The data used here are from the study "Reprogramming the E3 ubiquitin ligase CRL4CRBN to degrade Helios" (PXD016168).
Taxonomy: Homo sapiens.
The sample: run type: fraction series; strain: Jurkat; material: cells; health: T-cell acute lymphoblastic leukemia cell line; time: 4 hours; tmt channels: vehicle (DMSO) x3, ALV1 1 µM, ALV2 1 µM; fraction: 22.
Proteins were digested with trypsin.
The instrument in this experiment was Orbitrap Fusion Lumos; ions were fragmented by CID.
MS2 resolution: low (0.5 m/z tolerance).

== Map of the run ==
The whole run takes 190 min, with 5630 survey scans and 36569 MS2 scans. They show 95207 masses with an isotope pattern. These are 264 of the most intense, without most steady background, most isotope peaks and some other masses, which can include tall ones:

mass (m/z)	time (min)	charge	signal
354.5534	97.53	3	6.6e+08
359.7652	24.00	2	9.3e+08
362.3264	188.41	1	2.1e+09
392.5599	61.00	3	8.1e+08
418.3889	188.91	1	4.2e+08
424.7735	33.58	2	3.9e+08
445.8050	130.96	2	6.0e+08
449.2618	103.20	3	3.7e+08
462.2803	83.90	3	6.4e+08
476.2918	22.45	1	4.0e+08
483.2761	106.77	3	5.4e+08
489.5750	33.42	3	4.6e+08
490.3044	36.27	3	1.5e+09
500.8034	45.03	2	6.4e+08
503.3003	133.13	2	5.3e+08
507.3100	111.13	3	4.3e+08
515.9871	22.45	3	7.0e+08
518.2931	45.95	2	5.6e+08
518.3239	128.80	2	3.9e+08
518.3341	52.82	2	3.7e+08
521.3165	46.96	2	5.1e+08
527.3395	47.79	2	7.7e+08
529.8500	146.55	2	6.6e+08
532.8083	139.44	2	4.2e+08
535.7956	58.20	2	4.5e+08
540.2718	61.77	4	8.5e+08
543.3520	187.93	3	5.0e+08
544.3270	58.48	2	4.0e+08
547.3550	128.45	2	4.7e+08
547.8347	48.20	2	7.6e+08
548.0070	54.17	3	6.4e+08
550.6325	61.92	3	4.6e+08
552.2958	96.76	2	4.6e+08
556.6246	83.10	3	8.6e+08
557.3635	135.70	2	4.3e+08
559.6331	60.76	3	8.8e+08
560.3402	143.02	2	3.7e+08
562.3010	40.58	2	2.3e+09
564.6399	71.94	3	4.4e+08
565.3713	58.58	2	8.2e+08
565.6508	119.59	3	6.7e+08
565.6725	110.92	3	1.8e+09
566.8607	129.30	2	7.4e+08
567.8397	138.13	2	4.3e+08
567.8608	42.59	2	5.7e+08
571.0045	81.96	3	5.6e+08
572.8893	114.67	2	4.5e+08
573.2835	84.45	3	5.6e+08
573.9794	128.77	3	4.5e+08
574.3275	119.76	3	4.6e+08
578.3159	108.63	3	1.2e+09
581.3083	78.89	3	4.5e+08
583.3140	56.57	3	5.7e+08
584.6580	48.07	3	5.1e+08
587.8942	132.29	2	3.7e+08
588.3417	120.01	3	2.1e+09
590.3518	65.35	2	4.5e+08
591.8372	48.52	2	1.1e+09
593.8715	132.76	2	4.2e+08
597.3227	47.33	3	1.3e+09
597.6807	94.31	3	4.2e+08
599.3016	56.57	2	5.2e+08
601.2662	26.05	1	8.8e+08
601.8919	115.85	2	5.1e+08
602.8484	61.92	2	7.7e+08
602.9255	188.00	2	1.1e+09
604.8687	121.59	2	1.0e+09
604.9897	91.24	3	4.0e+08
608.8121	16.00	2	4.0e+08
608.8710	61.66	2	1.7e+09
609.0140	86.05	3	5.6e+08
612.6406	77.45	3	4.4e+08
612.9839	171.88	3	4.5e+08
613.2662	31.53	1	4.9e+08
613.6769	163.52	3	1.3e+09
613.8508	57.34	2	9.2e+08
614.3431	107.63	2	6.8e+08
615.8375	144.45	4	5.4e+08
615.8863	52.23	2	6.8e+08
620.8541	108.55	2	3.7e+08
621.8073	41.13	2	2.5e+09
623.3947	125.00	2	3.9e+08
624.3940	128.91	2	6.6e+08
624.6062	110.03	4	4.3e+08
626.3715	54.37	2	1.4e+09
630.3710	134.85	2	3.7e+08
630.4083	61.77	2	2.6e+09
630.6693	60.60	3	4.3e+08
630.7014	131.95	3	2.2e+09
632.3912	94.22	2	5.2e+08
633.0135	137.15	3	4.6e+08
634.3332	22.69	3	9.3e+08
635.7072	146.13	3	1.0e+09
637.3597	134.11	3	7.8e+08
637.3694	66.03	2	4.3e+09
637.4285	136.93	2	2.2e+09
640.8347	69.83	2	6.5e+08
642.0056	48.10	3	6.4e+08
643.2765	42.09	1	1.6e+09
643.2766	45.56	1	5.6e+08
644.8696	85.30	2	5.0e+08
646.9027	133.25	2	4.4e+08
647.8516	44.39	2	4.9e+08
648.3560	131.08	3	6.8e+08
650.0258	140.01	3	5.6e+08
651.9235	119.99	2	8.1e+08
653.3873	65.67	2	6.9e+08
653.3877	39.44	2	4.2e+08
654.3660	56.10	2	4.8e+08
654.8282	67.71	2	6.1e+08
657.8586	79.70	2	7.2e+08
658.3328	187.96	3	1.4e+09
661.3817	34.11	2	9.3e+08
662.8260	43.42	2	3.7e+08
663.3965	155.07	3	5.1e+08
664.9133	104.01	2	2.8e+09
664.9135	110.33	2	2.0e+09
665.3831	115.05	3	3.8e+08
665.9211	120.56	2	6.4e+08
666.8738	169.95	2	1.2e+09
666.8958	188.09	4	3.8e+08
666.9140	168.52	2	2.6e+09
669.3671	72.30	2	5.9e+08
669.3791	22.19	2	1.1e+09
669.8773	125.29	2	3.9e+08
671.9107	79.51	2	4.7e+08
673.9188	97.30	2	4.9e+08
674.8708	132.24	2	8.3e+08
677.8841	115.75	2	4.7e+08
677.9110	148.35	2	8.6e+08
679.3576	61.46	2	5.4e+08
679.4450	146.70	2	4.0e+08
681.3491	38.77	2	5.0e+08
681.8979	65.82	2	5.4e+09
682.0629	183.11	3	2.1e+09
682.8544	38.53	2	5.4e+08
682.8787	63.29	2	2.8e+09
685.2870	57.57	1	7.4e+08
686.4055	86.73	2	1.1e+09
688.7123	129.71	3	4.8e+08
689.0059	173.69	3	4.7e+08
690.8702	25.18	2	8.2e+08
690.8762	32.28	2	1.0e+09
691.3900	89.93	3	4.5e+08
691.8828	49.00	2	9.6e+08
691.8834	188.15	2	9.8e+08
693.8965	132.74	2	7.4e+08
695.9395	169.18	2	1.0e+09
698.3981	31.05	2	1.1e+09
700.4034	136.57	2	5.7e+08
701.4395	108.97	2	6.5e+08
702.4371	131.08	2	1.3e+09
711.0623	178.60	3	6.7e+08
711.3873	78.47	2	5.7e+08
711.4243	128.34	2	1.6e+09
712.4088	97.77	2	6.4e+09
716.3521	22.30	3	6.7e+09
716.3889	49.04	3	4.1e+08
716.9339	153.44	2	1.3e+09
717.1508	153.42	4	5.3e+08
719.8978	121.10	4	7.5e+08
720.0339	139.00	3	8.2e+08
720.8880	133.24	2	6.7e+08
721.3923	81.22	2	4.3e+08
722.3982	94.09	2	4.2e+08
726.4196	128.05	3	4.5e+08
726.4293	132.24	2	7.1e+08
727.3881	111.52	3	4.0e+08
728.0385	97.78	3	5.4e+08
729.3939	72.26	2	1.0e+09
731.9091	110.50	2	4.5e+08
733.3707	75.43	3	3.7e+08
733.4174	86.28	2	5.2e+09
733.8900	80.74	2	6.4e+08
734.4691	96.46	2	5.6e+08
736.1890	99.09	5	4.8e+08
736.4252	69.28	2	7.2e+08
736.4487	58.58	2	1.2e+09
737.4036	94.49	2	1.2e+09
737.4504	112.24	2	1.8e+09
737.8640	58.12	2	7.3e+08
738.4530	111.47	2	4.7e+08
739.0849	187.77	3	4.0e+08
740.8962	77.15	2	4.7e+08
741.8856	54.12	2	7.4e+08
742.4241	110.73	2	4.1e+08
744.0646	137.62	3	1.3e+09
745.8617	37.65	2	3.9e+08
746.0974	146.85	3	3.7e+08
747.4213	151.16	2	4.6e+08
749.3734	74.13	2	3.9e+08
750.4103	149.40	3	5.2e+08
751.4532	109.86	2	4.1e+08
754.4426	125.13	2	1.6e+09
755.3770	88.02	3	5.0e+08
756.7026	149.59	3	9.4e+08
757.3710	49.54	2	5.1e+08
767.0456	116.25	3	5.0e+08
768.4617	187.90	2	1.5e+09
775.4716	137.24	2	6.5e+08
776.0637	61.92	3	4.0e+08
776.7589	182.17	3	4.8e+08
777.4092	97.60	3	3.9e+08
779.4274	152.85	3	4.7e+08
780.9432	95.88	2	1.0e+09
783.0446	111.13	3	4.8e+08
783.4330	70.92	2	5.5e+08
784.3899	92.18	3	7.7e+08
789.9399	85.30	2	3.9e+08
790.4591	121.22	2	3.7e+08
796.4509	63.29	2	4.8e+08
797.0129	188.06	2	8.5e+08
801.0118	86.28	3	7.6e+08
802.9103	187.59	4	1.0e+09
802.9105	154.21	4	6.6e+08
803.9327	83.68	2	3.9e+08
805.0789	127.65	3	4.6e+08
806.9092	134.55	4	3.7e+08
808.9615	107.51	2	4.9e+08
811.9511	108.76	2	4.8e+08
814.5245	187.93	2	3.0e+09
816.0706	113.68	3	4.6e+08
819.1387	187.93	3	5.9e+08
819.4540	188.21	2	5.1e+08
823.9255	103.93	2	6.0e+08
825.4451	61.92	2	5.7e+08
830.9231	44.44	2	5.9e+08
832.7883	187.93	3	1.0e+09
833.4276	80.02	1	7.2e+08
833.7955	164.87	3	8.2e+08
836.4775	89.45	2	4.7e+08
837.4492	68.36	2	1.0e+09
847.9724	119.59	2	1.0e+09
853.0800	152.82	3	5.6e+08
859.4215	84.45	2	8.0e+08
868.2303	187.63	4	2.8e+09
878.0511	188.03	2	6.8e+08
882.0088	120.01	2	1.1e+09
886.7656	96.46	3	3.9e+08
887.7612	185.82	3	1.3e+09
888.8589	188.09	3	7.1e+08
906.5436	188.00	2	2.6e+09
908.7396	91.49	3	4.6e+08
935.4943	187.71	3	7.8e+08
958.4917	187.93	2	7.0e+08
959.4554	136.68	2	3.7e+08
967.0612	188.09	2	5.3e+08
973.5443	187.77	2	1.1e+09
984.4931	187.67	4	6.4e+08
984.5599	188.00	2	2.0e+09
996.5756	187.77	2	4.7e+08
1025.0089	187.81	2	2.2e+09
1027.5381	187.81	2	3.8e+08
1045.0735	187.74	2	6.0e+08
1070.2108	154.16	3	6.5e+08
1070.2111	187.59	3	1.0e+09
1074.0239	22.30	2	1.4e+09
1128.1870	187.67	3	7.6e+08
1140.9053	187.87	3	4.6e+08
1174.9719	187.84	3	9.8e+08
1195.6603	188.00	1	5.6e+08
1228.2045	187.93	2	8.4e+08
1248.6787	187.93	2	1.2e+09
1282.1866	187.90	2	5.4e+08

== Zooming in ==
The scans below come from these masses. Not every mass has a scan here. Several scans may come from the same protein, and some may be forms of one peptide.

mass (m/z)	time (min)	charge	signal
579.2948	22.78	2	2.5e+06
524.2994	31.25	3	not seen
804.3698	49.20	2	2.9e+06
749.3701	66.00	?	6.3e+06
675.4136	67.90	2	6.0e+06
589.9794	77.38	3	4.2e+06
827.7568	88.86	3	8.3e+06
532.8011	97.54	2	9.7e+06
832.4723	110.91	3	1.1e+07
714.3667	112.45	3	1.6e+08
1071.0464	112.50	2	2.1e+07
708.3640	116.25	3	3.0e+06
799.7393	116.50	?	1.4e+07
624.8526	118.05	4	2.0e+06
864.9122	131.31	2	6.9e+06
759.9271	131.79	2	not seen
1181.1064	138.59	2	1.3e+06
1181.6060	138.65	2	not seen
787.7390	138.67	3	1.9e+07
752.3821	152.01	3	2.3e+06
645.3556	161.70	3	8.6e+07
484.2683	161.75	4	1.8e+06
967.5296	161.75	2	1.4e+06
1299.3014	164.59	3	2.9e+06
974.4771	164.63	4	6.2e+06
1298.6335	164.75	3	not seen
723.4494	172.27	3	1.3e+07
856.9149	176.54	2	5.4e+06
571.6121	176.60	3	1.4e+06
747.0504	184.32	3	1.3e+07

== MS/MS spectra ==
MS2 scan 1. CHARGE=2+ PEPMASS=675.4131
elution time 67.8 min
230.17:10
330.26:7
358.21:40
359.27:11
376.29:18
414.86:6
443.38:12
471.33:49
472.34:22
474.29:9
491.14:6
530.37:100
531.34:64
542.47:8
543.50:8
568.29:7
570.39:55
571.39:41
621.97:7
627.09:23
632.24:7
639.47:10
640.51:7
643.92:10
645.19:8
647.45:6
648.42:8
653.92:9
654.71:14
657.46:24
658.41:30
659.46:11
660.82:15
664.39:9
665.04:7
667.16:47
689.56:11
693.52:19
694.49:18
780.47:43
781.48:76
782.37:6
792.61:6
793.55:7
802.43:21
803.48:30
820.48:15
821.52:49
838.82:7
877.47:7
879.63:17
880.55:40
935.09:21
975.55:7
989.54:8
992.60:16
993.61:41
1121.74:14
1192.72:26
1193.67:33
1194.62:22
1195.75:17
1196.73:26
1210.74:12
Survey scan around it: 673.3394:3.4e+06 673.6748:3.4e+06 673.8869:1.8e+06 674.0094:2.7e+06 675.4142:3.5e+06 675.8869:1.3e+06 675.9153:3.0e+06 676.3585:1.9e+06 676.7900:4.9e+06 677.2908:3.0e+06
Top hit: (tmt)-QLVSYPGK(tmt)
Assignment confidence: confident, 99%
Next best: none close
Peaks accounted for: [(376.29, "y1"), (530.37, "y3"), (693.52, "y4"), (780.47, "y5"), (879.63, "y6"), (992.60, "y7"), (358.21, "b1"), (471.33, "b2"), (570.39, "b3"), (657.46, "b4"), (820.48, "b5"), (975.55, "y7-NH3"), (639.47, "b4-H2O"), (802.43, "b5-H2O"), (803.48, "b5-NH3"), (330.26, "a1"), (443.38, "a2"), (542.47, "a3")]

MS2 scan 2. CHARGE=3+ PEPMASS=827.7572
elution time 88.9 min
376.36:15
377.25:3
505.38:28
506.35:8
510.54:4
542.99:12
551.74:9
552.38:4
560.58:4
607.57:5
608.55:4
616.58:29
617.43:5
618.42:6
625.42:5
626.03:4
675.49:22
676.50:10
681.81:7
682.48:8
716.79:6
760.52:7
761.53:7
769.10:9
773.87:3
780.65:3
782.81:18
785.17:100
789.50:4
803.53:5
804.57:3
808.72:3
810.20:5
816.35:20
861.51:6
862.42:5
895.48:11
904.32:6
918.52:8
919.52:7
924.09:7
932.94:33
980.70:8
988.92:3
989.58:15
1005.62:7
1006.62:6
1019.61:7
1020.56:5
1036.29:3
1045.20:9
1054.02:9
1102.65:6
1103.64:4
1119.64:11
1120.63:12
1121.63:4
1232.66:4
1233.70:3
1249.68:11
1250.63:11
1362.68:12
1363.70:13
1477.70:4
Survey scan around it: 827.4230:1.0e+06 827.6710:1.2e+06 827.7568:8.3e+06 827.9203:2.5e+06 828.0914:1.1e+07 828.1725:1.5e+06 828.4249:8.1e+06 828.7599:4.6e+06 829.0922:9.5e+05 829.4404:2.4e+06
Top hit: (tmt)-EVGNMTGTTEINSDQGLEK(tmt)
Assignment confidence: confident, 99%
Next best: none close
Peaks accounted for: [(376.36, "y1"), (505.38, "y2"), (618.42, "y3"), (675.49, "y4"), (803.53, "y5"), (1005.62, "y7"), (1119.64, "y8"), (760.52, "b5"), (1019.61, "b8"), (1120.63, "b9"), (1249.68, "b10"), (625.42, "b10^2+"), (1362.68, "b11"), (551.74, "b9-H2O^2+"), (782.81, "y12^2+ or b13^2+"), (918.52, "y6 or b7"), (377.25, "y1 13C"), (506.35, "y2 13C"), (676.50, "y4 13C"), (804.57, "y5 13C"), (1020.56, "b8 13C"), (1121.63, "b9 13C"), (1363.70, "b11 13C")]

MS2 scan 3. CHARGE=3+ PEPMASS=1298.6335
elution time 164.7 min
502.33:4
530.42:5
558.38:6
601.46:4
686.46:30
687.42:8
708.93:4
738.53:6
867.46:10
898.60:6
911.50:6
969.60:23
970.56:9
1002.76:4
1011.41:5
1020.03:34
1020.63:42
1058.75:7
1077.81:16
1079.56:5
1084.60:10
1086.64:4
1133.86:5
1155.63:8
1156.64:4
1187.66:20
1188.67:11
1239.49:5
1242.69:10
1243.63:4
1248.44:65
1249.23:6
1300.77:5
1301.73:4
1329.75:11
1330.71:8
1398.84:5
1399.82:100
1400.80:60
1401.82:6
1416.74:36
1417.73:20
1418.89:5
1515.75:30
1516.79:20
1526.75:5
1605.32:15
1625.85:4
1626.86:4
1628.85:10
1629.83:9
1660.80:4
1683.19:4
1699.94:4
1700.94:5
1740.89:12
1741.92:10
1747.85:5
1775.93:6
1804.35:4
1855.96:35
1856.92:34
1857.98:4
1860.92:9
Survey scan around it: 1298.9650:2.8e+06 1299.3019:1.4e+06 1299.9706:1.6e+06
Top hit: (tmt)-DGGVQPQFEIVPEDDPQNAIVSSSADAC(cam)HAELLR
Assignment confidence: confident, 99%
Next best: none close
Peaks accounted for: [(530.42, "y4"), (601.46, "y5"), (738.53, "y6"), (969.60, "y8"), (1084.60, "y9"), (1155.63, "y10"), (1242.69, "y11"), (1329.75, "y12"), (1416.74, "y13"), (708.93, "y13^2+"), (1515.75, "y14"), (1628.85, "y15"), (1699.94, "y16"), (1020.03, "y19^2+"), (1077.81, "y20^2+"), (1248.44, "y23^2+"), (558.38, "b4"), (686.46, "b5"), (911.50, "b7"), (1058.75, "b8"), (1187.66, "b9"), (1300.77, "b10"), (1399.82, "b11"), (1625.85, "b13"), (1740.89, "b14"), (1855.96, "b15"), (1133.86, "b19^2+"), (687.42, "b5 13C"), (970.56, "y8 13C"), (1156.64, "y10 13C"), (1188.67, "b9 13C"), (1243.63, "y11 13C"), (1301.73, "b10 13C"), (1330.71, "y12 13C"), (1400.80, "b11 13C"), (1417.73, "y13 13C"), (1516.79, "y14 13C"), (1626.86, "b13 13C"), (1629.83, "y15 13C"), (1741.92, "b14 13C"), (1856.92, "b15 13C")]

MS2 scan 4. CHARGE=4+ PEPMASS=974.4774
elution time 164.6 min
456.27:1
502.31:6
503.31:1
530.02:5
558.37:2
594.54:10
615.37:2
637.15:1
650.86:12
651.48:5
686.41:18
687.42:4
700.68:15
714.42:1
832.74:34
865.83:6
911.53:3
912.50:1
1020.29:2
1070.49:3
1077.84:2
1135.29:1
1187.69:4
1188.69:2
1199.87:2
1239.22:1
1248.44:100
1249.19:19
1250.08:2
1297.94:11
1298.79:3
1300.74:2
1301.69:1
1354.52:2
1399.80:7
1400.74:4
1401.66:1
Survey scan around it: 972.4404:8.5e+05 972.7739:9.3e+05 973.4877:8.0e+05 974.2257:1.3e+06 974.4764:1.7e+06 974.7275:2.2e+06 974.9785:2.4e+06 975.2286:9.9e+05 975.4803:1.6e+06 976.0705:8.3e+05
Top hit: (tmt)-DGGVQPQFEIVPEDDPQNAIVSSSADAC(cam)HAELLR selected as M+1
Assignment confidence: fairly confident, 85%
Next best: none close
Peaks accounted for: [(1020.29, "y19^2+"), (1248.44, "y23^2+"), (832.74, "y23^3+"), (1297.94, "y24^2+"), (1070.49, "y29^3+"), (558.37, "b4"), (686.41, "b5"), (911.53, "b7"), (530.02, "b8^2+"), (1187.69, "b9"), (594.54, "b9^2+"), (1300.74, "b10"), (650.86, "b10^2+"), (1399.80, "b11"), (700.68, "b11^2+"), (687.42, "b5 13C"), (912.50, "b7 13C"), (1188.69, "b9 13C"), (1301.69, "b10 13C"), (1400.74, "b11 13C")]

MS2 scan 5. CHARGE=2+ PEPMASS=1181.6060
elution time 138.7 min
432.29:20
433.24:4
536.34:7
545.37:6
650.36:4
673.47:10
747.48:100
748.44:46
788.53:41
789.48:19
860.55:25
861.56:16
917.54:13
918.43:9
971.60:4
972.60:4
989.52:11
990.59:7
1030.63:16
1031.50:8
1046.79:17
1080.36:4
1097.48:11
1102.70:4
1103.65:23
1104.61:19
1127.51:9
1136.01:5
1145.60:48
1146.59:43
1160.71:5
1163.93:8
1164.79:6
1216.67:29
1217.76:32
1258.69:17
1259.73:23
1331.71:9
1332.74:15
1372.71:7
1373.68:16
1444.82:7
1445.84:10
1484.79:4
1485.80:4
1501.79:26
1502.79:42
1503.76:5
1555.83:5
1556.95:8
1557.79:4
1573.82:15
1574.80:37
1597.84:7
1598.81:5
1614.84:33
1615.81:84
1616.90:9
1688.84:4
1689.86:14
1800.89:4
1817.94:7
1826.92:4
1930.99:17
Top hit: (tmt)-SDLQDELDINELPNC(cam)K(tmt) selected as M+1
Assignment confidence: fairly confident, 85%
Next best: (tmt)-SDLQDELDIN(deam)ELPNC(cam)K(tmt) [doubtful, 10%]
Either deamidation, or the instrument picked a heavier isotope.
Peaks accounted for (first sequence): [(536.34, "y2"), (650.36, "y3"), (747.48, "y4"), (860.55, "y5"), (989.52, "y6"), (1103.65, "y7"), (1216.67, "y8"), (1331.71, "y9"), (1444.82, "y10"), (1573.82, "y11"), (1688.84, "y12"), (432.29, "b2"), (545.37, "b3"), (673.47, "b4"), (788.53, "b5"), (917.54, "b6"), (1030.63, "b7"), (1145.60, "b8"), (1258.69, "b9"), (1372.71, "b10"), (1501.79, "b11"), (1614.84, "b12"), (971.60, "y6-H2O"), (972.60, "y6-NH3"), (1555.83, "y11-H2O"), (1556.95, "y11-NH3"), (1127.51, "b8-H2O"), (1484.79, "b11-NH3"), (1597.84, "b12-NH3"), (433.24, "b2 13C"), (748.44, "y4 13C"), (789.48, "b5 13C"), (861.56, "y5 13C"), (918.43, "b6 13C"), (990.59, "y6 13C"), (1031.50, "b7 13C"), (1104.61, "y7 13C"), (1146.59, "b8 13C"), (1485.80, "b11-NH3 13C"), (1557.79, "y11-NH3 13C"), (1598.81, "b12-NH3 13C")]

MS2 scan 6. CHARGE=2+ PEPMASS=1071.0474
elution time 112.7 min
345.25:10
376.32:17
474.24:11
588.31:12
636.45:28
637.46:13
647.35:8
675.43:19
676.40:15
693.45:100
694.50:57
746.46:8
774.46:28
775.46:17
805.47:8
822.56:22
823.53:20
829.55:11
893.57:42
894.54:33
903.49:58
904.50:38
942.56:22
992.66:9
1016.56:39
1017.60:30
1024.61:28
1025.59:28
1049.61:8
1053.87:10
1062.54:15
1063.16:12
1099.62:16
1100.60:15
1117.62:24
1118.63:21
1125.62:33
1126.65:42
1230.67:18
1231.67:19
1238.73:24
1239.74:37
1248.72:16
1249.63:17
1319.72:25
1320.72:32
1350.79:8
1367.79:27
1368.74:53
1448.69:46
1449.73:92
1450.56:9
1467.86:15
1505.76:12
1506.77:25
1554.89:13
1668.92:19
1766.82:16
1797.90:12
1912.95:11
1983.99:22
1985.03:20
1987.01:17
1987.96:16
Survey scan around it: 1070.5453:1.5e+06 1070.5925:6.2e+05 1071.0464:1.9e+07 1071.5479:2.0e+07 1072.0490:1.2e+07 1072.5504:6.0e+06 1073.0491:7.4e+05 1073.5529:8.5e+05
Top hit: (tmt)-DENSVELTMAEGPYK(tmt)
Assignment confidence: confident, 99%
Next best: none close
Peaks accounted for: [(376.32, "y1"), (636.45, "y3"), (693.45, "y4"), (822.56, "y5"), (893.57, "y6"), (1024.61, "y7"), (1125.62, "y8"), (1238.73, "y9"), (1367.79, "y10"), (345.25, "b1"), (474.24, "b2"), (588.31, "b3"), (774.46, "b5"), (903.49, "b6"), (1016.56, "b7"), (1117.62, "b8"), (1248.72, "b9"), (1319.72, "b10"), (1448.69, "b11"), (1505.76, "b12"), (805.47, "y5-NH3"), (1350.79, "y10-NH3"), (1099.62, "b8-H2O"), (1230.67, "b9-H2O"), (1231.67, "b9-NH3"), (647.35, "a4"), (746.46, "a5"), (675.43, "b4 or y4-H2O"), (637.46, "y3 13C"), (694.50, "y4 13C"), (775.46, "b5 13C"), (904.50, "b6 13C"), (1017.60, "b7 13C")]

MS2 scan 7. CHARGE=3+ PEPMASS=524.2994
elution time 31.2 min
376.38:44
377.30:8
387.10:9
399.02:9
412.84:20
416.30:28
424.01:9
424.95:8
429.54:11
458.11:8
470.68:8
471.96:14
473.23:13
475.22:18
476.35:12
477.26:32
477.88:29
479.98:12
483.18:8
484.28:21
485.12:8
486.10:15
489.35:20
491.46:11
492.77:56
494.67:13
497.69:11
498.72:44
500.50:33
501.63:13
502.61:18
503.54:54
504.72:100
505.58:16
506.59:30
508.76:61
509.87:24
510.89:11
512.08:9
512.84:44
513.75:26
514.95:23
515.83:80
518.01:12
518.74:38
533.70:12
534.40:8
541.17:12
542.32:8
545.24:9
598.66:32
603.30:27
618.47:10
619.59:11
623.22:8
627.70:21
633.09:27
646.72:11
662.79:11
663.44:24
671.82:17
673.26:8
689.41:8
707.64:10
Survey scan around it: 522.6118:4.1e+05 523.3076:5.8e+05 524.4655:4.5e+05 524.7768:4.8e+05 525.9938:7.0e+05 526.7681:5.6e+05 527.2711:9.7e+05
Top hit: (tmt)-HAGTEVELEK(tmt)
Assignment confidence: doubtful, 35%
Next best: none close
Peaks accounted for: [(376.38, "y1"), (618.47, "y3"), (424.01, "y5^2+"), (412.84, "b6^2+"), (477.26, "b7^2+"), (598.66, "b9^2+"), (377.30, "y1 13C")]

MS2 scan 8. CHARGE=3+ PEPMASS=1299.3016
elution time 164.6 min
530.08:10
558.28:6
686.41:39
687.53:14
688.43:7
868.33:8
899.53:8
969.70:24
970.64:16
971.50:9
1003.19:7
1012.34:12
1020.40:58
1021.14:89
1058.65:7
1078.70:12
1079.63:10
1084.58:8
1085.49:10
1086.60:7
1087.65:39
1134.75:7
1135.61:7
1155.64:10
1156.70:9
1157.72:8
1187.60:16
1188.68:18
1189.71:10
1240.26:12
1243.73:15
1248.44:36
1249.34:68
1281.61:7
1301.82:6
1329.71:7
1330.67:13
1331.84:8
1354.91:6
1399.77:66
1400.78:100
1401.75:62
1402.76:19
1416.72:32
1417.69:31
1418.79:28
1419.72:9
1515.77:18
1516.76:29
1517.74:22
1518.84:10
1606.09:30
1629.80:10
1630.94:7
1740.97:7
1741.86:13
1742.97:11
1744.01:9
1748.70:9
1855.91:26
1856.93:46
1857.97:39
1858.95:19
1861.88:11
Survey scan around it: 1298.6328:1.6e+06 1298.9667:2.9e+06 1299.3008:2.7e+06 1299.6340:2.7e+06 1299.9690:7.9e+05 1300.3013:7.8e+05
Top hit: (tmt)-DGGVQPQFEIVPEDDPQNAIVSSSADAC(cam)HAELLR selected as M+2
Assignment confidence: fairly confident, 85%
Next best: none close
Peaks accounted for: [(969.70, "y8"), (1084.58, "y9"), (1155.64, "y10"), (1329.71, "y12"), (1416.72, "y13"), (1515.77, "y14"), (1020.40, "y19^2+"), (1248.44, "y23^2+"), (558.28, "b4"), (686.41, "b5"), (1058.65, "b8"), (1187.60, "b9"), (1399.77, "b11"), (1740.97, "b14"), (1855.91, "b15"), (687.53, "b5 13C"), (970.64, "y8 13C"), (1417.69, "y13 13C")]

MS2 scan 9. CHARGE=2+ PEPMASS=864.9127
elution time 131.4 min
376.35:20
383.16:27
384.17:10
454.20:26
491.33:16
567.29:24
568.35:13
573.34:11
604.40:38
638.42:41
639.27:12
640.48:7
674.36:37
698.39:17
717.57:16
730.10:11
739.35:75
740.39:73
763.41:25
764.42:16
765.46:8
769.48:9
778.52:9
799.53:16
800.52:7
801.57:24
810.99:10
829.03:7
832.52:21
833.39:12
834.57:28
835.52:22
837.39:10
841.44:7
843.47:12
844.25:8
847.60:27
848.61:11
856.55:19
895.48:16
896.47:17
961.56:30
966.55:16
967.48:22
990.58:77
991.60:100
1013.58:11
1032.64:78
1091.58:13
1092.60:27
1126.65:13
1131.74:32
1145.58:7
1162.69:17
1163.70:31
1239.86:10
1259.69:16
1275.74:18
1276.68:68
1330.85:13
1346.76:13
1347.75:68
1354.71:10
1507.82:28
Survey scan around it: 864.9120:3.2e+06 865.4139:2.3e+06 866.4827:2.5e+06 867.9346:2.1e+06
Top hit: (tmt)-SSMEVAGVTALAC(cam)GM(ox)
Assignment confidence: confident, 99%
Next best: none close
Peaks accounted for: [(383.16, "y3"), (454.20, "y4"), (567.29, "y5"), (638.42, "y6"), (739.35, "y7"), (895.48, "y9"), (966.55, "y10"), (763.41, "b5"), (834.57, "b6"), (990.58, "b8"), (1091.58, "b9"), (1162.69, "b10"), (1275.74, "b11"), (1346.76, "b12"), (1145.58, "b10-NH3"), (376.35, "a2"), (384.17, "y3 13C"), (639.27, "y6 13C"), (764.42, "b5 13C")]

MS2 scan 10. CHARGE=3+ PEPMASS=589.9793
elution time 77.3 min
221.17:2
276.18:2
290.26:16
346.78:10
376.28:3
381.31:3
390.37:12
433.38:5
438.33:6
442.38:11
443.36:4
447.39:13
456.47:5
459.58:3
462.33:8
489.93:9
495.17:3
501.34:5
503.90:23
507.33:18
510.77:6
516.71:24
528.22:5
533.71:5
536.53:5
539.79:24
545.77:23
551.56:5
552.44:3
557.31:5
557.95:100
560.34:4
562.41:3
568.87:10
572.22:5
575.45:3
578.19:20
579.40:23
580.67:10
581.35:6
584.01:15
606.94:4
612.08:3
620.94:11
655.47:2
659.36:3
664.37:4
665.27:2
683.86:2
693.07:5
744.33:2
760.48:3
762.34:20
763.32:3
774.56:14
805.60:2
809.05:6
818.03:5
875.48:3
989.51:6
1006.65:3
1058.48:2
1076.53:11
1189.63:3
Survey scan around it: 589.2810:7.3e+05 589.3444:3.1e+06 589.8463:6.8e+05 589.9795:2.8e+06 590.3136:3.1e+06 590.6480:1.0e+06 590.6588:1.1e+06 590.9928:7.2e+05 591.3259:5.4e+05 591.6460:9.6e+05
Top hit: (tmt)-VIHLSNLPHSGYSD
Assignment confidence: confident, 99%
Next best: none close
Peaks accounted for: [(221.17, "y2"), (528.22, "y5"), (762.34, "y7"), (989.51, "y9"), (1076.53, "y10"), (1189.63, "y11"), (442.38, "b2"), (579.40, "b3"), (290.26, "b3^2+"), (346.78, "b4^2+"), (390.37, "b5^2+"), (447.39, "b6^2+"), (1006.65, "b7"), (503.90, "b7^2+"), (620.94, "b9^2+"), (693.07, "b11^2+"), (462.33, "b11^3+"), (774.56, "b12^2+"), (516.71, "b12^3+"), (818.03, "b13^2+"), (545.77, "b13^3+"), (551.56, "a3"), (584.01, "parent-H2O^3+"), (443.36, "b2 13C"), (763.32, "y7 13C")]

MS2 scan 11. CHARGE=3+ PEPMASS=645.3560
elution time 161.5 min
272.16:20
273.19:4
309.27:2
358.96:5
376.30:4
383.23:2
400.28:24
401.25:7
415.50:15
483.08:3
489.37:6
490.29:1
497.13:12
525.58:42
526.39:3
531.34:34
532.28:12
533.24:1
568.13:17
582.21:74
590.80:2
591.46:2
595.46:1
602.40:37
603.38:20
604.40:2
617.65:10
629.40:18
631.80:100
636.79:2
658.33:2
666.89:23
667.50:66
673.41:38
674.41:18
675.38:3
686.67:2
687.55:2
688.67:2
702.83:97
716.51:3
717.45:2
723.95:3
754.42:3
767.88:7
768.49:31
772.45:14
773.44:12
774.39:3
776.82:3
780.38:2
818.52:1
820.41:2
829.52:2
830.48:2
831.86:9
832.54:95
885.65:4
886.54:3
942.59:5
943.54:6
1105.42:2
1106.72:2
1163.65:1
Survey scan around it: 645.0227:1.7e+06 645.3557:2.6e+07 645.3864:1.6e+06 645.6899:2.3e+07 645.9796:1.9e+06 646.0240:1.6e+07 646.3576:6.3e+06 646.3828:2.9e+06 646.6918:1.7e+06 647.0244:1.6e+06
Top hit: (tmt)-SHYVLYGLVAAMQPR
Assignment confidence: confident, 99%
Next best: none close
Peaks accounted for: [(272.16, "y2"), (400.28, "y3"), (531.34, "y4"), (602.40, "y5"), (673.41, "y6"), (772.45, "y7"), (885.65, "y8"), (942.59, "y9"), (716.51, "b4"), (358.96, "b4^2+"), (829.52, "b5"), (415.50, "b5^2+"), (497.13, "b6^2+"), (525.58, "b7^2+"), (582.21, "b8^2+"), (631.80, "b9^2+"), (666.89, "b10^2+"), (702.83, "b11^2+"), (767.88, "b12^2+"), (831.86, "b13^2+"), (383.23, "y3-NH3"), (401.25, "y3 13C"), (532.28, "y4 13C"), (674.41, "y6 13C"), (717.45, "b4 13C"), (886.54, "y8 13C")]

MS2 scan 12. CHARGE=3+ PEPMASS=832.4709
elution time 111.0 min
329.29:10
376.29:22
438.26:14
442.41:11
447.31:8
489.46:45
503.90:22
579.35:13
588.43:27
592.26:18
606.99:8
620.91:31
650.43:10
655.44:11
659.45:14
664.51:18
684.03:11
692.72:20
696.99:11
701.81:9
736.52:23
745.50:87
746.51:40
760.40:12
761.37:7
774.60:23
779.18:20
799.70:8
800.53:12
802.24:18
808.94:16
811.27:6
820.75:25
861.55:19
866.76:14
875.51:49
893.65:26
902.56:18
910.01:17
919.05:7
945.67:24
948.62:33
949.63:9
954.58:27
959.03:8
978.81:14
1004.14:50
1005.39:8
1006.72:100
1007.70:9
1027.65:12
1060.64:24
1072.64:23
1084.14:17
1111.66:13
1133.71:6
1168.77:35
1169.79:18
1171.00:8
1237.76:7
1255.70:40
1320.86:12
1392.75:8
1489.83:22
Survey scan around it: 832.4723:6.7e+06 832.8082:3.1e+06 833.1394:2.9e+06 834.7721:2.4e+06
Against scan 10, this peptide measures about 727.47 Da heavier. Shared peaks include scan 10's b2, b3, b6^2+, b7, b7^2+, b9^2+ and b12^2+. Moved by the same mass: that scan's y2 to 948.62 (y7 here), y5 to 1255.70 (y10 here), y7 to 1489.83 (y12 here).
Top hit: (tmt)-VIHLSNLPHSGYSDSAVLK(tmt)
Assignment confidence: confident, 99%
Next best: none close
Peaks accounted for: [(376.29, "y1"), (489.46, "y2"), (588.43, "y3"), (659.45, "y4"), (746.51, "y5"), (861.55, "y6"), (948.62, "y7"), (1111.66, "y8"), (1168.77, "y9"), (1255.70, "y10"), (1392.75, "y11"), (696.99, "y11^2+"), (1489.83, "y12"), (745.50, "y12^2+"), (802.24, "y13^2+"), (902.56, "y15^2+"), (959.03, "y16^2+"), (1027.65, "y17^2+"), (1084.14, "y18^2+"), (329.29, "b1"), (442.41, "b2"), (579.35, "b3"), (447.31, "b6^2+"), (1006.72, "b7"), (503.90, "b7^2+"), (620.91, "b9^2+"), (774.60, "b12^2+"), (875.51, "b14^2+"), (919.05, "b15^2+"), (954.58, "b16^2+"), (1004.14, "b17^2+"), (1060.64, "b18^2+"), (1237.76, "y10-H2O"), (736.52, "y12-H2O^2+"), (655.44, "b10-H2O^2+"), (684.03, "b11-H2O^2+"), (808.94, "b13-H2O^2+"), (910.01, "b15-H2O^2+"), (945.67, "b16-H2O^2+"), (664.51, "b10^2+ or a4"), (893.65, "b6 or y15-H2O^2+"), (949.63, "y7 13C"), (1007.70, "b7 13C"), (1169.79, "y9 13C")]

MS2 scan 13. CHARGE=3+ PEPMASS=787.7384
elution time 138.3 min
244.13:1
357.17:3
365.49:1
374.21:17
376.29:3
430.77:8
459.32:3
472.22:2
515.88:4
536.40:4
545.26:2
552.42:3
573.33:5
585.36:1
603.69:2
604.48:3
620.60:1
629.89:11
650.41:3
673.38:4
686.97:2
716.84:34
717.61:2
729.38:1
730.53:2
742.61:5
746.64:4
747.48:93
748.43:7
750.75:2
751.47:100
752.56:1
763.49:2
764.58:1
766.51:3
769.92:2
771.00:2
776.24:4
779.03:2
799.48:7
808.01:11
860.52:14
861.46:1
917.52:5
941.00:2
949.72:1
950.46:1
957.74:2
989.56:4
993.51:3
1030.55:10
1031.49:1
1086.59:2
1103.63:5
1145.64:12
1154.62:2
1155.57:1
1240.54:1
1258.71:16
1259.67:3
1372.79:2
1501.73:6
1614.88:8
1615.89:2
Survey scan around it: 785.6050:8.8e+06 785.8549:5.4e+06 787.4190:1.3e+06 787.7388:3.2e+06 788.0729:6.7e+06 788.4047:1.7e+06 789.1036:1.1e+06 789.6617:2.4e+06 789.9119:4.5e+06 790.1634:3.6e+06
Top hit: (tmt)-SDLQDELDINELPNC(cam)K(tmt)
Assignment confidence: confident, 99%
Next best: none close
Peaks accounted for: [(376.29, "y1"), (536.40, "y2"), (650.41, "y3"), (747.48, "y4"), (374.21, "y4^2+"), (860.52, "y5"), (430.77, "y5^2+"), (989.56, "y6"), (1103.63, "y7"), (552.42, "y7^2+"), (673.38, "b4"), (917.52, "b6"), (459.32, "b6^2+"), (1030.55, "b7"), (515.88, "b7^2+"), (1145.64, "b8"), (573.33, "b8^2+"), (1258.71, "b9"), (629.89, "b9^2+"), (1501.73, "b11"), (751.47, "b11^2+"), (1614.88, "b12"), (808.01, "b12^2+"), (993.51, "b15^2+"), (742.61, "b11-H2O^2+"), (748.43, "y4 13C"), (861.46, "y5 13C"), (1031.49, "b7 13C"), (1259.67, "b9 13C"), (1615.89, "b12 13C")]

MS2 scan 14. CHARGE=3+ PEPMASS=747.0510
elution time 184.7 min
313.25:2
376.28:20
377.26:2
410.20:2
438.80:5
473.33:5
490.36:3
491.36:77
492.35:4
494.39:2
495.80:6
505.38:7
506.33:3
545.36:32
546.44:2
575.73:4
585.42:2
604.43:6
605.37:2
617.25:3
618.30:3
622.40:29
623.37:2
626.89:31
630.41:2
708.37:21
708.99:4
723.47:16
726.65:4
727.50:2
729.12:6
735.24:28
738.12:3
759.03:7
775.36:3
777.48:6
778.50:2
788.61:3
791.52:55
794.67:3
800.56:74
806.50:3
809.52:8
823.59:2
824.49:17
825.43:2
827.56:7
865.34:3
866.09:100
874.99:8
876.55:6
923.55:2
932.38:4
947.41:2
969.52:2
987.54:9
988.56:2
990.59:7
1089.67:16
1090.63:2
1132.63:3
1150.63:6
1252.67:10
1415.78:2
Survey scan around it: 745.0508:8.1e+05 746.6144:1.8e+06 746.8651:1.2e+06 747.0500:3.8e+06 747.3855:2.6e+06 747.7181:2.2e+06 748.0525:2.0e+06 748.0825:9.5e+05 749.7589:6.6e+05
Top hit: (tmt)-AAEEFVNVYYTTMDK(tmt)
Assignment confidence: confident, 99%
Next best: none close
Peaks accounted for: [(376.28, "y1"), (491.36, "y2"), (622.40, "y3"), (723.47, "y4"), (824.49, "y5"), (987.54, "y6"), (494.39, "y6^2+"), (1150.63, "y7"), (630.41, "b4"), (777.48, "b5"), (876.55, "b6"), (990.59, "b7"), (495.80, "b7^2+"), (1089.67, "b8"), (545.36, "b8^2+"), (1252.67, "b9"), (626.89, "b9^2+"), (1415.78, "b10"), (708.37, "b10^2+"), (759.03, "b11^2+"), (809.52, "b12^2+"), (874.99, "b13^2+"), (604.43, "y3-H2O"), (806.50, "y5-H2O"), (969.52, "y6-H2O"), (1132.63, "y7-H2O"), (800.56, "b12-H2O^2+"), (866.09, "b13-H2O^2+"), (923.55, "b14-H2O^2+"), (377.26, "y1 13C"), (492.35, "y2 13C"), (623.37, "y3 13C"), (778.50, "b5 13C"), (825.43, "y5 13C"), (988.56, "y6 13C"), (1090.63, "b8 13C")]

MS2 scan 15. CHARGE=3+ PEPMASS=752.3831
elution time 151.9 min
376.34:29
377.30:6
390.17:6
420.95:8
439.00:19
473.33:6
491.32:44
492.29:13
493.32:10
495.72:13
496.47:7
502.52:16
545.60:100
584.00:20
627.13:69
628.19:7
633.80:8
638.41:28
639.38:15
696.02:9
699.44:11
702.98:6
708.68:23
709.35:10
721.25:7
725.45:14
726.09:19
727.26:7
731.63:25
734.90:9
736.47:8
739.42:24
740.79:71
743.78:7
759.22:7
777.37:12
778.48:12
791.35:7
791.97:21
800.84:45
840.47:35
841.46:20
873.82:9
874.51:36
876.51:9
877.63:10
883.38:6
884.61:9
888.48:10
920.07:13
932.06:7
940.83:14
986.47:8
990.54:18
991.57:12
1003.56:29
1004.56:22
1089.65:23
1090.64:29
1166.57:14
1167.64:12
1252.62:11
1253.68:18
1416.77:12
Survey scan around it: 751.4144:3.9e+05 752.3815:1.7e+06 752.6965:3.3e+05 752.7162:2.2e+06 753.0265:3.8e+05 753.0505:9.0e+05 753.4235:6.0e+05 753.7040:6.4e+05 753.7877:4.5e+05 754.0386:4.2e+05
Against scan 14, this peptide measures about 16.00 Da heavier. The peaks in common include that scan's b8, b8^2+, b9, b9^2+, b10^2+, b11^2+, y1 and y2. Shifted by that mass, divided by the ion's charge: scan 14's y3 to 638.41, y4 to 739.42, y5 to 840.47, y6 to 1003.56, y6^2+ to 502.52.
Top hit: (tmt)-AAEEFVNVYYTTM(ox)DK(tmt)
Assignment confidence: confident, 99%
Next best: none close
Peaks accounted for: [(376.34, "y1"), (491.32, "y2"), (638.41, "y3"), (739.42, "y4"), (840.47, "y5"), (420.95, "y5^2+"), (1003.56, "y6"), (502.52, "y6^2+"), (1166.57, "y7"), (584.00, "y7^2+"), (633.80, "y8^2+"), (777.37, "b5"), (876.51, "b6"), (990.54, "b7"), (495.72, "b7^2+"), (1089.65, "b8"), (545.60, "b8^2+"), (1252.62, "b9"), (627.13, "b9^2+"), (708.68, "b10^2+"), (759.22, "b11^2+"), (986.47, "y6-NH3"), (699.44, "b10-H2O^2+"), (377.30, "y1 13C"), (492.29, "y2 13C"), (639.38, "y3 13C"), (841.46, "y5 13C"), (991.57, "b7 13C"), (1004.56, "y6 13C"), (1167.64, "y7 13C")]

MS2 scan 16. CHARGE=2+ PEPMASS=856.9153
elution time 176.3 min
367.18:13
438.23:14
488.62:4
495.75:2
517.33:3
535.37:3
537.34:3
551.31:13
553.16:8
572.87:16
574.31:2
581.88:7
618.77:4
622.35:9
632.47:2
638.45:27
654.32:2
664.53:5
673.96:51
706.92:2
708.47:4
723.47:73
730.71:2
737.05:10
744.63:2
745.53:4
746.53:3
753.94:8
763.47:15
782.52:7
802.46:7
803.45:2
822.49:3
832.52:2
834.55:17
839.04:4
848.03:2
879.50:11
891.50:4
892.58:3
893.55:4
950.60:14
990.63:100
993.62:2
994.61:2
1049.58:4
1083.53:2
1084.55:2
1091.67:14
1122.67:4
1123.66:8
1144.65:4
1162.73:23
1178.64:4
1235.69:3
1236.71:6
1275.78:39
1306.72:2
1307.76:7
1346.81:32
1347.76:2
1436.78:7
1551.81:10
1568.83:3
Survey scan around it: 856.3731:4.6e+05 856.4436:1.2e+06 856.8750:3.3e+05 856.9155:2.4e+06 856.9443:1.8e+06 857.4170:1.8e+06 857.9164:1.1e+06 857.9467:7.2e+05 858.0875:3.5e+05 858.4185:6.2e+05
Against scan 9, this peptide measures about 15.99 Da lighter. The peaks in common include that scan's b5, b6, b8, b9, b10, b11 and b12. Moved by the same mass: that scan's y3 to 367.18, y4 to 438.23, y5 to 551.31, y6 to 622.35, y7 to 723.47.
Top hit: (tmt)-SSMEVAGVTALAC(cam)GM
Assignment confidence: confident, 99%
Next best: none close
Peaks accounted for: [(367.18, "y3"), (438.23, "y4"), (551.31, "y5"), (622.35, "y6"), (723.47, "y7"), (822.49, "y8"), (879.50, "y9"), (950.60, "y10"), (1049.58, "y11"), (1178.64, "y12"), (535.37, "b3"), (664.53, "b4"), (763.47, "b5"), (834.55, "b6"), (891.50, "b7"), (990.63, "b8"), (1091.67, "b9"), (1162.73, "b10"), (1275.78, "b11"), (1346.81, "b12"), (517.33, "b3-H2O"), (745.53, "b5-H2O"), (1144.65, "b10-H2O"), (848.03, "parent-H2O^2+"), (892.58, "b7 13C"), (1347.76, "b12 13C")]

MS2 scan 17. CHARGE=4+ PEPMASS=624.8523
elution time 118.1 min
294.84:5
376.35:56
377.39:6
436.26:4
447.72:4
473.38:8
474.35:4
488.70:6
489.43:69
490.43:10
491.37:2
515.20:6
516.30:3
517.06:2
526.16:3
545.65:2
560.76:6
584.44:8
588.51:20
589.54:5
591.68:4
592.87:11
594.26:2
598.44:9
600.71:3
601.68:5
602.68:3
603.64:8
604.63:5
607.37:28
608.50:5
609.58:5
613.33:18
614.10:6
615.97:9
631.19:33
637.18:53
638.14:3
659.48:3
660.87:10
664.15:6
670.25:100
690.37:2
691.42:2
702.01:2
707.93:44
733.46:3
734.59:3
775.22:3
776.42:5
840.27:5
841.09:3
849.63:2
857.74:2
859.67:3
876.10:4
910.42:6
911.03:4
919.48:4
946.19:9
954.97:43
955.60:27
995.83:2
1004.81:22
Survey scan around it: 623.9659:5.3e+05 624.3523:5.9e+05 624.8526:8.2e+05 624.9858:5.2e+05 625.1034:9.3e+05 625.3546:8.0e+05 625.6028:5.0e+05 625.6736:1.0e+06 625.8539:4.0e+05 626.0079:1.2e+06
Compared with scan 12, the neutral mass is about 0.99 Da heavier. The peaks in common include that scan's b16^2+, y1, y2, y3 and y4.
Top hit: (tmt)-VIHLSN(deam)LPHSGYSDSAVLK(tmt)
Assignment confidence: fairly confident, 85%
Next best: none close
Peaks accounted for: [(376.35, "y1"), (489.43, "y2"), (588.51, "y3"), (659.48, "y4"), (859.67, "y14^2+"), (876.10, "b14^2+"), (954.97, "b16^2+"), (637.18, "b16^3+"), (1004.81, "b17^2+"), (670.25, "b17^3+"), (707.93, "b18^3+"), (946.19, "b16-H2O^2+"), (613.33, "b15^3+ or b9-NH3^2+"), (377.39, "y1 13C"), (490.43, "y2 13C"), (589.54, "y3 13C")]

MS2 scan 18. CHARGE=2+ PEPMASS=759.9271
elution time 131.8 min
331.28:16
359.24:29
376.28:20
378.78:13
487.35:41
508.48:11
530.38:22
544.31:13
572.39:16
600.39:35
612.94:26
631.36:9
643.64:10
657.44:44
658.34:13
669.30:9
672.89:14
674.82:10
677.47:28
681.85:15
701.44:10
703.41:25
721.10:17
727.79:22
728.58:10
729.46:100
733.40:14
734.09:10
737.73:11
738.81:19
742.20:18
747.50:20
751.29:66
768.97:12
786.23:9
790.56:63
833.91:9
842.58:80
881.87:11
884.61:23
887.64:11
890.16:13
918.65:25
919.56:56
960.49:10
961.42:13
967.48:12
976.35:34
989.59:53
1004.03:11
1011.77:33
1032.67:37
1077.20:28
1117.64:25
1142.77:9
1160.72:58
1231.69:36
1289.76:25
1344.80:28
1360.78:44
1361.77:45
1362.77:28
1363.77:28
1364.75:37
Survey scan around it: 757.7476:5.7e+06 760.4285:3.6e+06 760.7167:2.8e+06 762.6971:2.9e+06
Top hit: (tmt)-EQLELFQNIR
Assignment confidence: confident, 99%
Next best: none close
Peaks accounted for: [(530.38, "y4"), (677.47, "y5"), (790.56, "y6"), (919.56, "y7"), (1032.67, "y8"), (1160.72, "y9"), (359.24, "b1"), (487.35, "b2"), (600.39, "b3"), (729.46, "b4"), (842.58, "b5"), (989.59, "b6"), (1117.64, "b7"), (1231.69, "b8"), (1344.80, "b9"), (331.28, "a1"), (572.39, "a3"), (701.44, "a4"), (751.29, "parent-H2O^2+")]

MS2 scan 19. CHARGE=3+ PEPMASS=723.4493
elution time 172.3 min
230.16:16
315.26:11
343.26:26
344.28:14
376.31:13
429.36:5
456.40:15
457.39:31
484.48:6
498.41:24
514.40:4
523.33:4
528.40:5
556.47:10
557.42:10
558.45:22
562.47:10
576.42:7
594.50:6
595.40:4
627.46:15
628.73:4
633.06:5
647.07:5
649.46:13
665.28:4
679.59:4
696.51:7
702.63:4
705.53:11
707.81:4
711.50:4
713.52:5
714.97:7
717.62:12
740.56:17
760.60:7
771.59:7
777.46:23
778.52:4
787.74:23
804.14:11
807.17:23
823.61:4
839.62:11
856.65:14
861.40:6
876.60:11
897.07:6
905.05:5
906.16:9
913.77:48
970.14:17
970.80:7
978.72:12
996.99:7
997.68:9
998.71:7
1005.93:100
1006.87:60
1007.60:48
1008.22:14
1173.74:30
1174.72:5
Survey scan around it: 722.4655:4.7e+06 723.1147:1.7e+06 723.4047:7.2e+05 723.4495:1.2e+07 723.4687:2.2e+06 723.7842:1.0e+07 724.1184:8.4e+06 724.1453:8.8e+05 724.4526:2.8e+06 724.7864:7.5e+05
Top hit: (tmt)-LNVAIVRPSIVGASWK(tmt)
Assignment confidence: confident, 99%
Next best: none close
Peaks accounted for: [(376.31, "y1"), (562.47, "y2"), (649.46, "y3"), (777.46, "y5"), (876.60, "y6"), (1173.74, "y9"), (714.97, "y11^2+"), (771.59, "y12^2+"), (807.17, "y13^2+"), (856.65, "y14^2+"), (913.77, "y15^2+"), (343.26, "b1"), (457.39, "b2"), (556.47, "b3"), (627.46, "b4"), (740.56, "b5"), (839.62, "b6"), (498.41, "b7^2+"), (647.07, "b10^2+"), (696.51, "b11^2+"), (804.14, "b14^2+"), (897.07, "b15^2+"), (978.72, "b7-NH3"), (315.26, "a1"), (429.36, "a2"), (528.40, "a3"), (717.62, "parent-H2O^3+"), (778.52, "y5 13C"), (1174.72, "y9 13C")]

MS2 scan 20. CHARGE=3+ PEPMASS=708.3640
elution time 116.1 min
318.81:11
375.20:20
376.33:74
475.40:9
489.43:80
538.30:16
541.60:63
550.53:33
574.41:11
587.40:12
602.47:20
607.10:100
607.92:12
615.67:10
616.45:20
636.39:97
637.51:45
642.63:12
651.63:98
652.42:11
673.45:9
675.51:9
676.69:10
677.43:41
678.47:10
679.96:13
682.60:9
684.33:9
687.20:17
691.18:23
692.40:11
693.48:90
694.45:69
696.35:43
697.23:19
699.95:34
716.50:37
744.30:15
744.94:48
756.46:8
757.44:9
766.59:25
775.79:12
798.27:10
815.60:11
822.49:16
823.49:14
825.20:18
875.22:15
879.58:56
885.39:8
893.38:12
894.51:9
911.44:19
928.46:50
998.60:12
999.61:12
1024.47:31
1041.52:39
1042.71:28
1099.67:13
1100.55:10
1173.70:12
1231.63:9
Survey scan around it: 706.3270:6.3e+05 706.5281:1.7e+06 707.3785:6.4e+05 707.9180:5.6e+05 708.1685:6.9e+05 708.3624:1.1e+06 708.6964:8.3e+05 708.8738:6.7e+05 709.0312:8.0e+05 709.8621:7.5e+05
Top hit: (tmt)-D(-h2o)ENSVELTMAEGPYK(tmt)
Assignment confidence: doubtful, 30%
Next best: (tmt)-DENS(-h2o)VELTMAEGPYK(tmt) [doubtful, 30%]; (tmt)-DE(-h2o)NSVELTMAEGPYK(tmt) [doubtful, 15%]; (tmt)-DENSVE(-h2o)LTMAEGPYK(tmt) [doubtful, 10%]
Same sequence; the site is what is uncertain.
Peaks accounted for (first sequence): [(376.33, "y1"), (636.39, "y3"), (318.81, "y3^2+"), (693.48, "y4"), (822.49, "y5"), (893.38, "y6"), (1024.47, "y7"), (684.33, "y10^2+"), (756.46, "b5"), (885.39, "b6"), (998.60, "b7"), (1099.67, "b8"), (550.53, "b8^2+"), (651.63, "b10^2+"), (744.30, "b12^2+"), (607.10, "b9-H2O^2+"), (675.51, "y4-H2O or y10-H2O^2+"), (637.51, "y3 13C"), (1100.55, "b8 13C")]

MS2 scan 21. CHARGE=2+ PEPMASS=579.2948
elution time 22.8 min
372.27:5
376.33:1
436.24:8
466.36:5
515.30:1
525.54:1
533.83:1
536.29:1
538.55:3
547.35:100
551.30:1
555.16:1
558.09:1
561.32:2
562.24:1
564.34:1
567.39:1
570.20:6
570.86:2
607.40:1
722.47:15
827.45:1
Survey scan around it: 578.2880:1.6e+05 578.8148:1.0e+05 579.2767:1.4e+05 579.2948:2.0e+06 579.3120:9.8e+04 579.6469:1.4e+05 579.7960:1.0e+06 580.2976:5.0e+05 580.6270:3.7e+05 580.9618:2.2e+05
Top hit: (tmt)-TYLDM(ox)NR
Assignment confidence: confident, 98%
Next best: none close
Peaks accounted for: [(436.24, "y3"), (722.47, "b4"), (466.36, "a2"), (570.20, "parent-H2O^2+")]

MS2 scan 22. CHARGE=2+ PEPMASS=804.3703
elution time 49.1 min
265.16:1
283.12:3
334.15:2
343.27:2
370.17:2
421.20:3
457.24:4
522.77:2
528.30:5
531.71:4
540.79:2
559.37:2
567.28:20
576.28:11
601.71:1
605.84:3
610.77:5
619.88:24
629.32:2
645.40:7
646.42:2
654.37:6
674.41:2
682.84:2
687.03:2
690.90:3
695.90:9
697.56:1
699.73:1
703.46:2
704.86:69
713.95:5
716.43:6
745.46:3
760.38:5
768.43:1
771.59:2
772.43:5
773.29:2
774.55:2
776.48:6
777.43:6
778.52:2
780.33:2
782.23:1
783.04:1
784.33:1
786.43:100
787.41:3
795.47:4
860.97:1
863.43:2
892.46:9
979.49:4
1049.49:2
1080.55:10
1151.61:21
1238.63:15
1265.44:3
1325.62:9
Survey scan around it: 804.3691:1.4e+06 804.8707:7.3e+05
Top hit: (tmt)-ISEDAM(ox)STASSTY
Assignment confidence: confident, 99%
Next best: none close
Peaks accounted for: [(283.12, "y2"), (370.17, "y3"), (457.24, "y4"), (528.30, "y5"), (629.32, "y6"), (716.43, "y7"), (863.43, "y8"), (1049.49, "y10"), (1265.44, "y12"), (343.27, "b1"), (559.37, "b3"), (674.41, "b4"), (745.46, "b5"), (892.46, "b6"), (979.49, "b7"), (1080.55, "b8"), (1151.61, "b9"), (1238.63, "b10"), (1325.62, "b11"), (795.47, "parent-H2O^2+")]

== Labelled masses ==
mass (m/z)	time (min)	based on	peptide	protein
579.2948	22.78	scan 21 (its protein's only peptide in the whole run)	(tmt)-TYLDM(ox)NR	VPS18 (rests on one peptide)
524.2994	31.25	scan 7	(tmt)-HAGTEVELEK(tmt) (only a guess)	RBBP6, if the peptide is right
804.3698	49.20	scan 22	(tmt)-ISEDAM(ox)STASSTY	PPP4R1
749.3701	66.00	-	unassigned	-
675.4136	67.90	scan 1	(tmt)-QLVSYPGK(tmt)	NCBP1
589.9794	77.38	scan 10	(tmt)-VIHLSNLPHSGYSD	MATR3
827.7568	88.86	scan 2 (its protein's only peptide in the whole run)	(tmt)-EVGNMTGTTEINSDQGLEK(tmt)	YY1AP1 (rests on one peptide)
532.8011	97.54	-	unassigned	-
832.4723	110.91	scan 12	(tmt)-VIHLSNLPHSGYSDSAVLK(tmt)	MATR3
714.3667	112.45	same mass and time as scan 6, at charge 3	(tmt)-DENSVELTMAEGPYK(tmt)	GANAB
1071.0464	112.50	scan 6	(tmt)-DENSVELTMAEGPYK(tmt)	GANAB
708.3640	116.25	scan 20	(tmt)-D(-h2o)ENSVELTMAEGPYK(tmt) (site uncertain)	GANAB
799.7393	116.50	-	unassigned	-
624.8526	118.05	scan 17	(tmt)-VIHLSN(deam)LPHSGYSDSAVLK(tmt)	MATR3
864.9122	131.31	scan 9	(tmt)-SSMEVAGVTALAC(cam)GM(ox)	PSMD2
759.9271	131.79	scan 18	(tmt)-EQLELFQNIR	GTPBP4
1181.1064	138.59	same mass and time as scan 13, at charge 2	(tmt)-SDLQDELDINELPNC(cam)K(tmt)	PPP4R1
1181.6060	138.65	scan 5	(tmt)-SDLQDELDINELPNC(cam)K(tmt) selected as M+1	PPP4R1
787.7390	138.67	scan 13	(tmt)-SDLQDELDINELPNC(cam)K(tmt)	PPP4R1
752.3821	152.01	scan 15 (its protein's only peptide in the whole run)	(tmt)-AAEEFVNVYYTTM(ox)DK(tmt)	NXT1 (rests on one peptide)
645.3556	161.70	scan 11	(tmt)-SHYVLYGLVAAMQPR	PSMD2
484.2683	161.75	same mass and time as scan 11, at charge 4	(tmt)-SHYVLYGLVAAMQPR	PSMD2
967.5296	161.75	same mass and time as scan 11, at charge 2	(tmt)-SHYVLYGLVAAMQPR	PSMD2
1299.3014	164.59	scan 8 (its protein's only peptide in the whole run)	(tmt)-DGGVQPQFEIVPEDDPQNAIVSSSADAC(cam)HAELLR selected as M+2	TBRG1 (rests on one peptide)
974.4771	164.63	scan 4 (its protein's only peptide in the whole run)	(tmt)-DGGVQPQFEIVPEDDPQNAIVSSSADAC(cam)HAELLR selected as M+1	TBRG1 (rests on one peptide)
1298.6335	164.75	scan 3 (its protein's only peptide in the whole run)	(tmt)-DGGVQPQFEIVPEDDPQNAIVSSSADAC(cam)HAELLR	TBRG1 (rests on one peptide)
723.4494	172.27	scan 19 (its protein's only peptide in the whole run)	(tmt)-LNVAIVRPSIVGASWK(tmt)	FAR1 (rests on one peptide)
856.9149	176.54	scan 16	(tmt)-SSMEVAGVTALAC(cam)GM	PSMD2
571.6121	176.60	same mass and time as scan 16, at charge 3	(tmt)-SSMEVAGVTALAC(cam)GM	PSMD2
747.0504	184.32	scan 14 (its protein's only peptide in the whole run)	(tmt)-AAEEFVNVYYTTMDK(tmt)	NXT1 (rests on one peptide)

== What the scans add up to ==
- Scans 5, 13 and 22: 2 peptides of Serine/threonine-protein phosphatase 4 regulatory subunit 1 (PPP4R1, Q8TF05). These scans cover residues 552-567 and 938-950 of its 950 residues.
- Scans 9, 11 and 16: 2 peptides of 26S proteasome non-ATPase regulatory subunit 2 (PSMD2, Q13200). These scans cover residues 510-524 and 814-828 of its 908 residues.
- Scans 10, 12 and 17: 2 peptides of Matrin-3 (MATR3, P43243). These scans cover residues 497-515 of its 847 residues.